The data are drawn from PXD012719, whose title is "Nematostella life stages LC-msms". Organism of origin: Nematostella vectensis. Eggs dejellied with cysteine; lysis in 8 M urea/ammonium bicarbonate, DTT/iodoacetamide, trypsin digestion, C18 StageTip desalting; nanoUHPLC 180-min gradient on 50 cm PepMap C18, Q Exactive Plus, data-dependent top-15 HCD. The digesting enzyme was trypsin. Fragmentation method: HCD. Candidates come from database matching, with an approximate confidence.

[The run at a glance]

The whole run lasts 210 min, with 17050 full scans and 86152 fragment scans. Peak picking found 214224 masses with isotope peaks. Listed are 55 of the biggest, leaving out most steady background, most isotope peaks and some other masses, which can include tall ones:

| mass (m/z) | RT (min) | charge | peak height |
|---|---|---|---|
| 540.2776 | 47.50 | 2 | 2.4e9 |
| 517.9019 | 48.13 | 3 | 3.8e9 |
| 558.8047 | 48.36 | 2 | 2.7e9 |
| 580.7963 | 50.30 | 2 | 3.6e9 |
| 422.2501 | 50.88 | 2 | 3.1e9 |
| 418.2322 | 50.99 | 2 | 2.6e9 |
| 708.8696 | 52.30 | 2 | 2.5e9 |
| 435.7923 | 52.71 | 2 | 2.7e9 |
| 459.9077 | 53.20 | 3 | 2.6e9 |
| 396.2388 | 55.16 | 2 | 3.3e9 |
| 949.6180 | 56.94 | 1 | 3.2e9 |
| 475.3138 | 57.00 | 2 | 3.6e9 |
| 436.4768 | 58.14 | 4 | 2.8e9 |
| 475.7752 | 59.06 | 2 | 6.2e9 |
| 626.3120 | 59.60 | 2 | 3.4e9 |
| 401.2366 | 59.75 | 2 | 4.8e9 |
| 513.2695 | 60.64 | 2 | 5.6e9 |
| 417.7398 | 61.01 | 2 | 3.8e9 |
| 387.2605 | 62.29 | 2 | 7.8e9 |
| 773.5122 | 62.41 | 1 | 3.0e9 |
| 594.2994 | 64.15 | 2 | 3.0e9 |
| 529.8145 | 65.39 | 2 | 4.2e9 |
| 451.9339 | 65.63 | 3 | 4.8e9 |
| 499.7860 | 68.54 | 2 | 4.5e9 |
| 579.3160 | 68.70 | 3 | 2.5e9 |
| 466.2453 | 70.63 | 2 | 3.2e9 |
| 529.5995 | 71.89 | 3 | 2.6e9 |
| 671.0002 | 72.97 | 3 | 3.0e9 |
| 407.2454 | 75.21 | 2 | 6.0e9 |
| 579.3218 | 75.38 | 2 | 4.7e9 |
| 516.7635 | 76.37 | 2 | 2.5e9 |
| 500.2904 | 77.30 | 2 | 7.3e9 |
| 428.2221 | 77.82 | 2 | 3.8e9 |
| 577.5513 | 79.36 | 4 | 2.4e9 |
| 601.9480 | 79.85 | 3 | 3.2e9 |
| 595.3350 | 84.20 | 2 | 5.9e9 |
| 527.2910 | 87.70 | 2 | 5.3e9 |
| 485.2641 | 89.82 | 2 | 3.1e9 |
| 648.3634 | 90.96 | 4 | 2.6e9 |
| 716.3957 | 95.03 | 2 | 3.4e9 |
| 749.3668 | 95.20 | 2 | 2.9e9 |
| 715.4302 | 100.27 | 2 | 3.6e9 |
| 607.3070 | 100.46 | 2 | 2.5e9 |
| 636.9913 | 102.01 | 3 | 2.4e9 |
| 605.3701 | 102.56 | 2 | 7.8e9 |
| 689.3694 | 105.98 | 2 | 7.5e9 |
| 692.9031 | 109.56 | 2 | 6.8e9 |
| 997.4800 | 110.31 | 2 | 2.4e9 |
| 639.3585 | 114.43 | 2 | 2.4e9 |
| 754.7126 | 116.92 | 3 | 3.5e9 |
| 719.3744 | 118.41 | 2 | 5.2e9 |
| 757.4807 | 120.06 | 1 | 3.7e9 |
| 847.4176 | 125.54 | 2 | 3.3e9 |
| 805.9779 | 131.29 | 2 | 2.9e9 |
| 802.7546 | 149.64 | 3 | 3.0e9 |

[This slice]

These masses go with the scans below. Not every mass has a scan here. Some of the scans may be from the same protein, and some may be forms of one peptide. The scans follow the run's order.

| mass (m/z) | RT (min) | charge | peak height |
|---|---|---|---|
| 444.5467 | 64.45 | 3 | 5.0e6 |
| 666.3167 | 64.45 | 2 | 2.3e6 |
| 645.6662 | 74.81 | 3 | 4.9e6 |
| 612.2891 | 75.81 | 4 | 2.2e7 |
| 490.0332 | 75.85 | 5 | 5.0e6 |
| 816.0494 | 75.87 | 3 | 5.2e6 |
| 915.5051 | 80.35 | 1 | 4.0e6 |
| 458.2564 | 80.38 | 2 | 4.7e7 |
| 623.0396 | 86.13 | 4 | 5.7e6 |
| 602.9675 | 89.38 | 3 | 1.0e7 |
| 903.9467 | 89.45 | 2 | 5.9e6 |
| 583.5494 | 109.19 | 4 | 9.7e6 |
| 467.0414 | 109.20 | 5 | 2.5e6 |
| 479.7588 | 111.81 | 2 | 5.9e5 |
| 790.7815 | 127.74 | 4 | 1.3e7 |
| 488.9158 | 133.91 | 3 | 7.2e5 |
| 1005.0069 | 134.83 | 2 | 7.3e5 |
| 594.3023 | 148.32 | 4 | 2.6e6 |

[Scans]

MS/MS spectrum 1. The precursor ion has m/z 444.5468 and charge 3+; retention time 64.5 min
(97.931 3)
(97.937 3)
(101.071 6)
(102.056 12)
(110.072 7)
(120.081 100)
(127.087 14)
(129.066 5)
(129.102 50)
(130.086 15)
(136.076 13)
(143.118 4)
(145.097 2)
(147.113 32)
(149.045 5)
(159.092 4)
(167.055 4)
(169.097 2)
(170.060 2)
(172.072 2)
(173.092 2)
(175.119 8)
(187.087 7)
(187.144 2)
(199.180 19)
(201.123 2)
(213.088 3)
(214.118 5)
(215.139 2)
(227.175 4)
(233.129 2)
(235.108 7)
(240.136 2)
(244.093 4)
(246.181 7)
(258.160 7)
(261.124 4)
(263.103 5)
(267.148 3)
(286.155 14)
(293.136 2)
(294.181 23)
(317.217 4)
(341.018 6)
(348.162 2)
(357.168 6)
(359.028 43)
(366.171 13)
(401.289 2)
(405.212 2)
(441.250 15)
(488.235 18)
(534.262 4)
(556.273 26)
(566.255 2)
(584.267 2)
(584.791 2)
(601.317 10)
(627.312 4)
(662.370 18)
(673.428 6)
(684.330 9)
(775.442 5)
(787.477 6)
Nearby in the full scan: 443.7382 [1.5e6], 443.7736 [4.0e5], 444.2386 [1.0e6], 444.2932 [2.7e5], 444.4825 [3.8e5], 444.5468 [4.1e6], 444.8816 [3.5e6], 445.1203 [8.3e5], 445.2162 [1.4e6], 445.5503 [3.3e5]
Suggested sequence: FKEENGADFFK
Posterior probability: 0.99
Peak annotations:
mz,ion
147.113,y1 +K
294.181,y2 +F
441.250,y3 +F
556.273,y4 +D
627.312,y5 +A
684.330,y6 +G
405.212,b3 +FKE
534.262,b4 +E
129.102,y1-18
130.086,y1-17
258.160,b2-18
584.267,b10-18(2+)
244.093,int(GAD)
102.056,E immonium
120.081,F immonium

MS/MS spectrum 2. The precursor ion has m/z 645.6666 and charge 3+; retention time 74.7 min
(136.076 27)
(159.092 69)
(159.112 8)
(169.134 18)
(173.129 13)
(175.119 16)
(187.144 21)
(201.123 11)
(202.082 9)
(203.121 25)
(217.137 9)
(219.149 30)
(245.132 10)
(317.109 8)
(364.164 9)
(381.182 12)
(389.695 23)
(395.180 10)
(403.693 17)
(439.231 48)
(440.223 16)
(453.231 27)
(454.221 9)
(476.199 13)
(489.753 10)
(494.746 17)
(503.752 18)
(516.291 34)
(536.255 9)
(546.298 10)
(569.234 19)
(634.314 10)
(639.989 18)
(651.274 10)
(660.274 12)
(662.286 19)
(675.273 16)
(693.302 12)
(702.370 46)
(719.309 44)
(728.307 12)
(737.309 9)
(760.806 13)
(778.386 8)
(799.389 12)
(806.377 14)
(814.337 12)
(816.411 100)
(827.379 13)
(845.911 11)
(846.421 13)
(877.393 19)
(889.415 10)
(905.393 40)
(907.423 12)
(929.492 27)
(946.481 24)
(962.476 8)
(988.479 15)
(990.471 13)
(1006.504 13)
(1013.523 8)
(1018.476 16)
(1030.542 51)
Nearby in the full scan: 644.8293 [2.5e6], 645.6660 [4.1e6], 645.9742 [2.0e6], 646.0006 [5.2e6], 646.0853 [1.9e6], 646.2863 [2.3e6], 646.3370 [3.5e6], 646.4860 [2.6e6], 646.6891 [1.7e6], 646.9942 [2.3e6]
Suggested sequence: KDRDQYVTINWNNIR
Posterior probability: 0.99
Peak annotations:
mz,ion
175.119,y1 +R
516.291,y4 +NNI
702.370,y5 +W
816.411,y6 +N
929.492,y7 +I
1030.542,y8 +T
806.377,b6
403.693,b6(2+)
453.231,b7(2+) +V
1006.504,b8 +T
503.752,b8(2+)
799.389,y6-17
1013.523,y8-17
395.180,b6-17(2+)
988.479,b8-18
494.746,b8-18(2+)
778.386,a6
639.989,precursor-17(3+)
173.129,int(VT-28)
201.123,int(VT)
136.076,Y immonium
159.092,W immonium

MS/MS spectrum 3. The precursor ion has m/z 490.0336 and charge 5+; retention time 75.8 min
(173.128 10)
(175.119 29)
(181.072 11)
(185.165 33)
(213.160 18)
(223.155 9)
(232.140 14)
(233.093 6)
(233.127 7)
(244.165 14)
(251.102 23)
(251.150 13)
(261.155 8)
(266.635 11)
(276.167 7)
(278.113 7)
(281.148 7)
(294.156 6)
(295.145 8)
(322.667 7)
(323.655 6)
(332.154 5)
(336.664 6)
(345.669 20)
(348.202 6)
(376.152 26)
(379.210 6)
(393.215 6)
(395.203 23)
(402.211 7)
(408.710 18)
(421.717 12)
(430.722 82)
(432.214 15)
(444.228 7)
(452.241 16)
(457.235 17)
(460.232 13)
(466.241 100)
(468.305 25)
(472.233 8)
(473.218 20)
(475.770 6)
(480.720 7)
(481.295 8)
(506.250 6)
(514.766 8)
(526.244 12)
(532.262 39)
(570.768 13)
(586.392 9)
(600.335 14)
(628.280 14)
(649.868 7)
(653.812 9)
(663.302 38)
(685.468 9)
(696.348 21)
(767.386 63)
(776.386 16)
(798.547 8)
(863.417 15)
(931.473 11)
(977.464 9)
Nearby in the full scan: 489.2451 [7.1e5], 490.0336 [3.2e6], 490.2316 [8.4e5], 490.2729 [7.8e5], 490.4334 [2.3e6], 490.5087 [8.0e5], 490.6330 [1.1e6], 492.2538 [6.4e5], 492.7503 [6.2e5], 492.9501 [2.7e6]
Suggested sequence: HLNSHTLGAPYDYNSLMHYGR
Posterior probability: 0.99
Peak annotations:
mz,ion
175.119,y1 +R
232.140,y2 +G
395.203,y3 +Y
532.262,y4 +H
266.635,y4(2+)
663.302,y5 +M
332.154,y5(2+)
776.386,y6 +L
863.417,y7 +S
432.214,y7(2+)
977.464,y8 +N
570.768,y9(2+) +Y
628.280,y10(2+) +D
251.150,b2 +HL
295.145,b5(2+) +NSH
345.669,b6(2+) +T
402.211,b7(2+) +L
430.722,b8(2+) +G
931.473,b9 +A
466.241,b9(2+)
514.766,b10(2+) +P
653.812,b12(2+) +YD
480.720,y8-17(2+)
336.664,b6-18(2+)
421.717,b8-18(2+)
457.235,b9-18(2+)
506.250,b10-17(2+)
223.155,a2
278.113,int(YN)
376.152,int(PYD)

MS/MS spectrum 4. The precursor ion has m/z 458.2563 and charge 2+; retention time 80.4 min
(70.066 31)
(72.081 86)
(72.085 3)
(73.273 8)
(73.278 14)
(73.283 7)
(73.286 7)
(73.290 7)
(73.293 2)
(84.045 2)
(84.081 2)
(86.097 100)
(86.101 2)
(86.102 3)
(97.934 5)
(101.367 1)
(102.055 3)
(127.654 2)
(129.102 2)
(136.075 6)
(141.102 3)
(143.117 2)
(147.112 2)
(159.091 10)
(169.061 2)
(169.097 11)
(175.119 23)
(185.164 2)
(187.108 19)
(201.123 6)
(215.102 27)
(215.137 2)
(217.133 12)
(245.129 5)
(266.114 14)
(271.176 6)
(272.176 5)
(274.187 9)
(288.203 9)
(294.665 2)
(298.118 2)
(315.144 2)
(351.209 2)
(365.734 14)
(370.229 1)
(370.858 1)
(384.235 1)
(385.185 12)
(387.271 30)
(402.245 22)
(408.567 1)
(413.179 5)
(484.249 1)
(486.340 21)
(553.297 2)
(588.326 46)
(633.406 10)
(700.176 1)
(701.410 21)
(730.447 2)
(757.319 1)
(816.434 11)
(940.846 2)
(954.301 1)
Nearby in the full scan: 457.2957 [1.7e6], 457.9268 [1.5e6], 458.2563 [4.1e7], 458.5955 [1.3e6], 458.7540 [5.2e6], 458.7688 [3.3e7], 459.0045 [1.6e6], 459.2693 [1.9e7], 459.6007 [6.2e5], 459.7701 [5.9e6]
Suggested sequence: VDIWQVR
Posterior probability: 0.99
Peak annotations:
mz,ion
175.119,y1 +R
274.187,y2 +V
402.245,y3 +Q
588.326,y4 +W
294.665,y4(2+)
701.410,y5 +I
351.209,y5(2+)
816.434,y6 +D
215.102,b2 +VD
384.235,y3-18
187.108,a2
315.144,int(WQ)
72.081,V immonium
84.045,Q-17 immonium
86.097,L/I immonium
159.091,W immonium

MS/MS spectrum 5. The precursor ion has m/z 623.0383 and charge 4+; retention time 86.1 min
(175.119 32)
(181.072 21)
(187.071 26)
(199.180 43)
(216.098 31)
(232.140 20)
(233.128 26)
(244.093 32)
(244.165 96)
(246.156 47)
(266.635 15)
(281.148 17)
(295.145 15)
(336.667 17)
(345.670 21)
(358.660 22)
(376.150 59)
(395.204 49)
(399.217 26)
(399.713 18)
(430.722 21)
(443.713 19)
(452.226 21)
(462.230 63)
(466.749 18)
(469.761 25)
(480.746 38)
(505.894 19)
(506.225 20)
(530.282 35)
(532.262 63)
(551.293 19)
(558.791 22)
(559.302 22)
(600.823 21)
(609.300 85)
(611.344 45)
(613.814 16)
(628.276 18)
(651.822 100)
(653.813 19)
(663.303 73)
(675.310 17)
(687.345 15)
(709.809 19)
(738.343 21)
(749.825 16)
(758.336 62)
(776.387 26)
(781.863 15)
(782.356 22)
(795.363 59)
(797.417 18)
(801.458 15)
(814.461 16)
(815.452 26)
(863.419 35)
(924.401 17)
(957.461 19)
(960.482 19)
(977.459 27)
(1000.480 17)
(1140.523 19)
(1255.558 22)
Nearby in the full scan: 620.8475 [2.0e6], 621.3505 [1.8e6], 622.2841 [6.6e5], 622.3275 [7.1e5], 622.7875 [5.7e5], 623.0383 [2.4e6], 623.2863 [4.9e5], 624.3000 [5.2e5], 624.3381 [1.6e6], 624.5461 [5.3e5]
Suggested sequence: no reliable match

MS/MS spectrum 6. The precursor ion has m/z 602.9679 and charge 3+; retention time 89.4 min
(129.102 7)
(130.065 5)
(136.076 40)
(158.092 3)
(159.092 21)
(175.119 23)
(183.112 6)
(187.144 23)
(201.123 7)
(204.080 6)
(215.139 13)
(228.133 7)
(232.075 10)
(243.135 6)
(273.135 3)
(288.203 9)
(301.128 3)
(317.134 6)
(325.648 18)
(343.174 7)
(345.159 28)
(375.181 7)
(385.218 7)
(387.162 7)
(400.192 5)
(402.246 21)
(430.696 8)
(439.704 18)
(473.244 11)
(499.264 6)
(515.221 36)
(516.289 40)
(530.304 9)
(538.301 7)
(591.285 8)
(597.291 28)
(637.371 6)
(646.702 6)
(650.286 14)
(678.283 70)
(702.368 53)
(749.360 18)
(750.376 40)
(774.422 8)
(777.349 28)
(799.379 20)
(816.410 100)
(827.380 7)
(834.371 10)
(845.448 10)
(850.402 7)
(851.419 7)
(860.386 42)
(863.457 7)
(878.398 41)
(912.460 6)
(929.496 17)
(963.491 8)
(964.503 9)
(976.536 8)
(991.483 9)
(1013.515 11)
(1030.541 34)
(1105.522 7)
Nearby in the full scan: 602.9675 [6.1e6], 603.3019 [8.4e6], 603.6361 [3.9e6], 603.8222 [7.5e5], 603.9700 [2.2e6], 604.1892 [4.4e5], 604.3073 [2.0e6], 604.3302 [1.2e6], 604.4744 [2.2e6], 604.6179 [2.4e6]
Against scan 2, this peptide measures about 128.10 Da lighter. Shared peaks include scan 2's y1, y4, y5, y6, y7 and y8. Moved by the same mass, divided by the ion's charge: that scan's b6 to 678.283 (b5 here), b8 to 878.398 (b7 here), b8(2+) to 439.704 (b7(2+) here).
Suggested sequence: DRDQYVTINWNNIR
Posterior probability: 0.99
Peak annotations:
mz,ion
175.119,y1 +R
288.203,y2 +I
402.246,y3 +N
516.289,y4 +N
702.368,y5 +W
816.410,y6 +N
929.496,y7 +I
1030.541,y8 +T
387.162,b3 +DRD
515.221,b4 +Q
678.283,b5 +Y
777.349,b6 +V
878.398,b7 +T
439.704,b7(2+)
991.483,b8 +I
1105.522,b9 +N
158.092,y1-17
385.218,y3-17
499.264,y4-17
343.174,y5-17(2+)
799.379,y6-17
400.192,y6-17(2+)
912.460,y7-17
1013.515,y8-17
860.386,b7-18
430.696,b7-18(2+)
650.286,a5
749.360,a6
850.402,a7
963.491,a8
597.291,precursor-17(3+)
183.112,int(VT-18)
187.144,int(TI-28)
201.123,int(VT)
215.139,int(TI)
228.133,int(IN)
273.135,int(NW-28)
301.128,int(NW)
136.076,Y immonium
159.092,W immonium
964.503,a8 M+1

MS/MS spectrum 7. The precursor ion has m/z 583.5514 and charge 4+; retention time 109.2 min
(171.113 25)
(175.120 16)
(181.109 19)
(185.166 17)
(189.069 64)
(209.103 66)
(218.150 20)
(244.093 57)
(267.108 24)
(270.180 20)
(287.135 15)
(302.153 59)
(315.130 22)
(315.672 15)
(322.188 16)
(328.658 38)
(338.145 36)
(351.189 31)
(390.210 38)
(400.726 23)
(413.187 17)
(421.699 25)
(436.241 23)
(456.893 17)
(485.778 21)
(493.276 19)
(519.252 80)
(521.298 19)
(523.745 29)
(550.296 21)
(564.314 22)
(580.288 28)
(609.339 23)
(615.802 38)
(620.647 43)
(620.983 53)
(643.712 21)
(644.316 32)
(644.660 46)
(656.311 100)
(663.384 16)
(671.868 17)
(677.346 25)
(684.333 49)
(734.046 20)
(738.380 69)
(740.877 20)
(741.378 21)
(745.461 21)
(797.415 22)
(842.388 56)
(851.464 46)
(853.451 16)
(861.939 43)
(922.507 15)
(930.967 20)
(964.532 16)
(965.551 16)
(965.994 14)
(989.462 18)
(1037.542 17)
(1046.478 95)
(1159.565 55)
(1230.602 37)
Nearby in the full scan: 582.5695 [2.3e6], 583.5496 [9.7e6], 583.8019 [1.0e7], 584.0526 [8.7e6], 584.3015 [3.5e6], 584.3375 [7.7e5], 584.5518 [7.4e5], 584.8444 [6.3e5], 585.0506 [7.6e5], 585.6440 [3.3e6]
Suggested sequence: MGIVAHEILHALGFWHEQSR
Posterior probability: 0.99
Peak annotations:
mz,ion
175.120,y1 +R
390.210,y3 +QS
519.252,y4 +E
656.311,y5 +H
328.658,y5(2+)
842.388,y6 +W
421.699,y6(2+)
989.462,y7 +F
1046.478,y8 +G
523.745,y8(2+)
1159.565,y9 +L
580.288,y9(2+)
1230.602,y10 +A
615.802,y10(2+)
684.333,y11(2+) +H
740.877,y12(2+) +L
797.415,y13(2+) +I
861.939,y14(2+) +E
620.647,y15(3+) +H
965.994,y16(2+) +A
677.346,y17(3+) +V
734.046,y19(3+) +GI
189.069,b2 +MG
302.153,b3 +I
964.532,b9
671.868,b13(2+)
413.187,y6-17(2+)
171.113,int(GI)
181.109,int(AH-28)
209.103,int(AH)
267.108,int(HE)
270.180,int(GIV)
322.188,int(LHA)
338.145,int(AHE)
493.276,int(HEIL)
620.983,y15(3+) M+1
741.378,y12(2+) M+1

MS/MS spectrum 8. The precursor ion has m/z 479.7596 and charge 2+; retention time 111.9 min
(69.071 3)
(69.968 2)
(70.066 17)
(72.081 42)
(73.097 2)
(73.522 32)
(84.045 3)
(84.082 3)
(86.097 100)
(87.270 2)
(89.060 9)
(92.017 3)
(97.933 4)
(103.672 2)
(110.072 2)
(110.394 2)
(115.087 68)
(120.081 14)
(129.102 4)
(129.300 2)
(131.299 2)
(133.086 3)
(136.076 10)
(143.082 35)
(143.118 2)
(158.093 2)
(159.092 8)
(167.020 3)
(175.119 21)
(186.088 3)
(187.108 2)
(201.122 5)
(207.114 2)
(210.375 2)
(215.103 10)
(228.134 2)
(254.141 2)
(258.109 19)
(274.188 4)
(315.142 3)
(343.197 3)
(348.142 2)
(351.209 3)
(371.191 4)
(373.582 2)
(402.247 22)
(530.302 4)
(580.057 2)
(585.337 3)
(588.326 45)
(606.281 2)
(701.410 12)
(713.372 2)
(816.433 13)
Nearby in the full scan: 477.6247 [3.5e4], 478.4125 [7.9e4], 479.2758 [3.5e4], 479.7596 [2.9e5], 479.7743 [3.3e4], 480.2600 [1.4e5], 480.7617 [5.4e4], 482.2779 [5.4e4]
Relative to scan 4, this peptide measures about 43.01 Da heavier. Shared peaks include that scan's y1, y2, y3, y4, y5, y5(2+) and y6. Moved by the same mass: scan 4's b2 to 258.109.
Suggested sequence: (carb)-VDIWQVR
Posterior probability: 0.85
Other possibilities: none of these 0.15
Peak annotations:
mz,ion
175.119,y1 +R
274.188,y2 +V
402.247,y3 +Q
588.326,y4 +W
701.410,y5 +I
351.209,y5(2+)
816.433,y6 +D
143.082,b1 +(carb)-V
258.109,b2 +D
371.191,b3 +I
158.093,y1-17
115.087,a1
343.197,a3
228.134,int(QV)
72.081,V immonium
84.045,Q-17 immonium
86.097,L/I immonium
159.092,W immonium

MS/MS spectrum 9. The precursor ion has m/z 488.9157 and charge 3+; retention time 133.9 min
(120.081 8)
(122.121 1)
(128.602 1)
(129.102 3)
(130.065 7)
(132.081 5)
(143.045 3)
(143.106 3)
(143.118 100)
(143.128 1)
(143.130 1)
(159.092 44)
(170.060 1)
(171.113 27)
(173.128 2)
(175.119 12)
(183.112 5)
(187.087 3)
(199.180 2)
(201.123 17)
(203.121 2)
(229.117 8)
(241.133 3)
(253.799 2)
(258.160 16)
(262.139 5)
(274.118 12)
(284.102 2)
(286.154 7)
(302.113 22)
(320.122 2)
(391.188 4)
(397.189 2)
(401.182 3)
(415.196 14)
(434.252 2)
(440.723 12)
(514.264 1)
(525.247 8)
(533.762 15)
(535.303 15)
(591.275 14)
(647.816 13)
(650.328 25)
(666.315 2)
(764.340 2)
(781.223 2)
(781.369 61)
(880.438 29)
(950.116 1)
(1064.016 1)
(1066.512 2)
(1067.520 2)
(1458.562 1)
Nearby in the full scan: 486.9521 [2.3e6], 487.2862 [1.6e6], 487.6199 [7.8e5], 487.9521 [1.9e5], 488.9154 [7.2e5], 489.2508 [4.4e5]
Suggested sequence: GILDWVMDTMKR
Posterior probability: 0.99
Peak annotations:
mz,ion
175.119,y1 +R
434.252,y3 +MK
535.303,y4 +T
650.328,y5 +D
781.369,y6 +M
391.188,y6(2+)
880.438,y7 +V
440.723,y7(2+)
1066.512,y8 +W
533.762,y8(2+)
591.275,y9(2+) +D
647.816,y10(2+) +L
171.113,b2 +GI
764.340,y6-17
525.247,y8-17(2+)
143.118,a2
201.123,int(LD-28)
229.117,int(LD)
258.160,int(WV-28)
274.118,int(DW-28)
286.154,int(WV)
302.113,int(DW)
401.182,int(DWV)
415.196,int(LDW)
514.264,int(LDWV)
159.092,W immonium
1067.520,y8 M+1

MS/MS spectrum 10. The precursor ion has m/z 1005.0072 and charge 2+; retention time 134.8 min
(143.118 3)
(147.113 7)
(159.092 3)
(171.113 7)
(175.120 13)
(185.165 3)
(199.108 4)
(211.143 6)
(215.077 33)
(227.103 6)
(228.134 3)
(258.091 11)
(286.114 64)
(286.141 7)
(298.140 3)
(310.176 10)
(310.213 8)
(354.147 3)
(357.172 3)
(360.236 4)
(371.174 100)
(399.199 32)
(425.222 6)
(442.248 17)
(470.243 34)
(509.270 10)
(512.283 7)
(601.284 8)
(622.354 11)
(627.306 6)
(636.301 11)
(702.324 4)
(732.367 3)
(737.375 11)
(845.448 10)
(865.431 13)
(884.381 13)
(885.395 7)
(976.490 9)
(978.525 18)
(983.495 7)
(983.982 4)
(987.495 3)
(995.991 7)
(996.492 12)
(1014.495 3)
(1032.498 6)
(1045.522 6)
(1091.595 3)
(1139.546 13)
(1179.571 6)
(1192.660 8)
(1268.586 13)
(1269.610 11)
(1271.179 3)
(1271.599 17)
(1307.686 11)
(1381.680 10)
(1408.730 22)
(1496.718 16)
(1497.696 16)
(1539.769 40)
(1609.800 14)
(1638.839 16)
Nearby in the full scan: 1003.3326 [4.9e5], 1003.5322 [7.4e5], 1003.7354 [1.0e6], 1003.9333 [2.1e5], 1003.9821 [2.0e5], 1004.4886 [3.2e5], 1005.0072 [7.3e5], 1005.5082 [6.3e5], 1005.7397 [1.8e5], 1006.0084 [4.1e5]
Suggested sequence: C(cam)PLVMTDTLLQDLAQYK
Posterior probability: 0.99
Peak annotations:
mz,ion
147.113,y1 +K
310.176,y2 +Y
509.270,y4 +AQ
622.354,y5 +L
737.375,y6 +D
865.431,y7 +Q
978.525,y8 +L
1091.595,y9 +L
1192.660,y10 +T
1307.686,y11 +D
1408.730,y12 +T
1539.769,y13 +M
1638.839,y14 +V
258.091,b2 +C(cam)P
371.174,b3 +L
470.243,b4 +V
601.284,b5 +M
702.324,b6 +T
442.248,a4
995.991,precursor-18(2+)
996.492,precursor-17(2+)
211.143,int(PL)
310.213,int(PLV)

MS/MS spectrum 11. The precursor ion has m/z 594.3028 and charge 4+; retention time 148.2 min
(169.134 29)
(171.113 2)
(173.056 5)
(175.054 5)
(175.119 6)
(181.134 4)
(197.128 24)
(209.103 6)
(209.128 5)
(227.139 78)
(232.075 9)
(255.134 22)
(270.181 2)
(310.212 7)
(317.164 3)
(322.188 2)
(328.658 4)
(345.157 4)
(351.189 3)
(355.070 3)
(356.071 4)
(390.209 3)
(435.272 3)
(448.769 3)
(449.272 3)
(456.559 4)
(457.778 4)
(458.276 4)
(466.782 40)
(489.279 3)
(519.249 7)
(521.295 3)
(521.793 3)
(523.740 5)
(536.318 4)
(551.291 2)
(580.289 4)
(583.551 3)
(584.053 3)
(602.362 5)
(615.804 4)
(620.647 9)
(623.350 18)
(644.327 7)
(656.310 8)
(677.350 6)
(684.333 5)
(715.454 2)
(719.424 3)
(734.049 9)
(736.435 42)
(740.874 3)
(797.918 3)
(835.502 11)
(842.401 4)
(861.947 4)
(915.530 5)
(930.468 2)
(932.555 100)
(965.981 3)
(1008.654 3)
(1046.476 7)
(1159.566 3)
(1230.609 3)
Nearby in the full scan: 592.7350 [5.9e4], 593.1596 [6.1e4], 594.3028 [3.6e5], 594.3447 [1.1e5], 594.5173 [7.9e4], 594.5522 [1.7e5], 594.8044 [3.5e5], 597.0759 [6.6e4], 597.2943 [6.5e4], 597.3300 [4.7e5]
Relative to scan 7, this peptide measures about 43.01 Da heavier. Shared peaks include that scan's y10(2+), y11(2+), y12(2+), y14(2+), y15(3+), y16(2+), y17(3+) and y19(3+). Shifted by that mass: that scan's b2 to 232.075, b3 to 345.157.
Suggested sequence: (carb)-MGIVAHEILHALGFWHEQSR
Posterior probability: 0.90
Peak annotations:
mz,ion
175.119,y1 +R
390.209,y3 +QS
519.249,y4 +E
656.310,y5 +H
328.658,y5(2+)
1046.476,y8 +GFW
523.740,y8(2+)
1159.566,y9 +L
580.289,y9(2+)
1230.609,y10 +A
615.804,y10(2+)
684.333,y11(2+) +H
456.559,y11(3+)
740.874,y12(2+) +L
861.947,y14(2+) +EI
930.468,y15(2+) +H
620.647,y15(3+)
965.981,y16(2+) +A
644.327,y16(3+)
677.350,y17(3+) +V
734.049,y19(3+) +GI
175.054,b1 +(carb)-M
232.075,b2 +G
345.157,b3 +I
317.164,a3
270.181,int(GIV)
322.188,int(LHA)
435.272,int(ILHA)

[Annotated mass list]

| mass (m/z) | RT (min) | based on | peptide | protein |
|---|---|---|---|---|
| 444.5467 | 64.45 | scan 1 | FKEENGADFFK | Uroporphyrinogen decarboxylase (A7SJQ0) |
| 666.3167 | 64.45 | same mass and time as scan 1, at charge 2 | FKEENGADFFK | Uroporphyrinogen decarboxylase (A7SJQ0) |
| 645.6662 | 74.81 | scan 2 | KDRDQYVTINWNNIR | Metalloendopeptidase (A7T4M8) |
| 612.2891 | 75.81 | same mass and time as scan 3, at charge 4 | HLNSHTLGAPYDYNSLMHYGR | Metalloendopeptidase (A7T4M8) |
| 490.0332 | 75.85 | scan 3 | HLNSHTLGAPYDYNSLMHYGR | Metalloendopeptidase (A7T4M8) |
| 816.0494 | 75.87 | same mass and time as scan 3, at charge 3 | HLNSHTLGAPYDYNSLMHYGR | Metalloendopeptidase (A7T4M8) |
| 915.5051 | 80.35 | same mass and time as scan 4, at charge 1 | VDIWQVR | Metalloendopeptidase (A7T4M8) |
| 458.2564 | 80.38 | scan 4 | VDIWQVR | Metalloendopeptidase (A7T4M8) |
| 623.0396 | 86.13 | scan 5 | not assigned | - |
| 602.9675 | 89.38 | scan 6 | DRDQYVTINWNNIR | Metalloendopeptidase (A7T4M8) |
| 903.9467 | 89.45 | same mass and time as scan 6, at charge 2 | DRDQYVTINWNNIR | Metalloendopeptidase (A7T4M8) |
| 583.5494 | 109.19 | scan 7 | MGIVAHEILHALGFWHEQSR | Metalloendopeptidase (A7T4M8) |
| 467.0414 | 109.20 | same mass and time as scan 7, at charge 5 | MGIVAHEILHALGFWHEQSR | Metalloendopeptidase (A7T4M8) |
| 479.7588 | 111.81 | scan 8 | (carb)-VDIWQVR | Metalloendopeptidase (A7T4M8) |
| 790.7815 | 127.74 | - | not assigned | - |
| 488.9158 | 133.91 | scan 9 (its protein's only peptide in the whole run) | GILDWVMDTMKR | Kinesin motor domain-containing protein (A7S6A9) (rests on one peptide) |
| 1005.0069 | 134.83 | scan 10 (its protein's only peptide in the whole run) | C(cam)PLVMTDTLLQDLAQYK | sdad1 (rests on one peptide) |
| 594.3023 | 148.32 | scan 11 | (carb)-MGIVAHEILHALGFWHEQSR | Metalloendopeptidase (A7T4M8) |

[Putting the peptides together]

- Scans 2, 3, 4, 6, 7, 8 and 11: 5 peptides of Metalloendopeptidase (NEMVEDRAFT_v1g7293, A7T4M8). These scans cover residues 23-57, 67-87 and 116-122 of its 127 residues.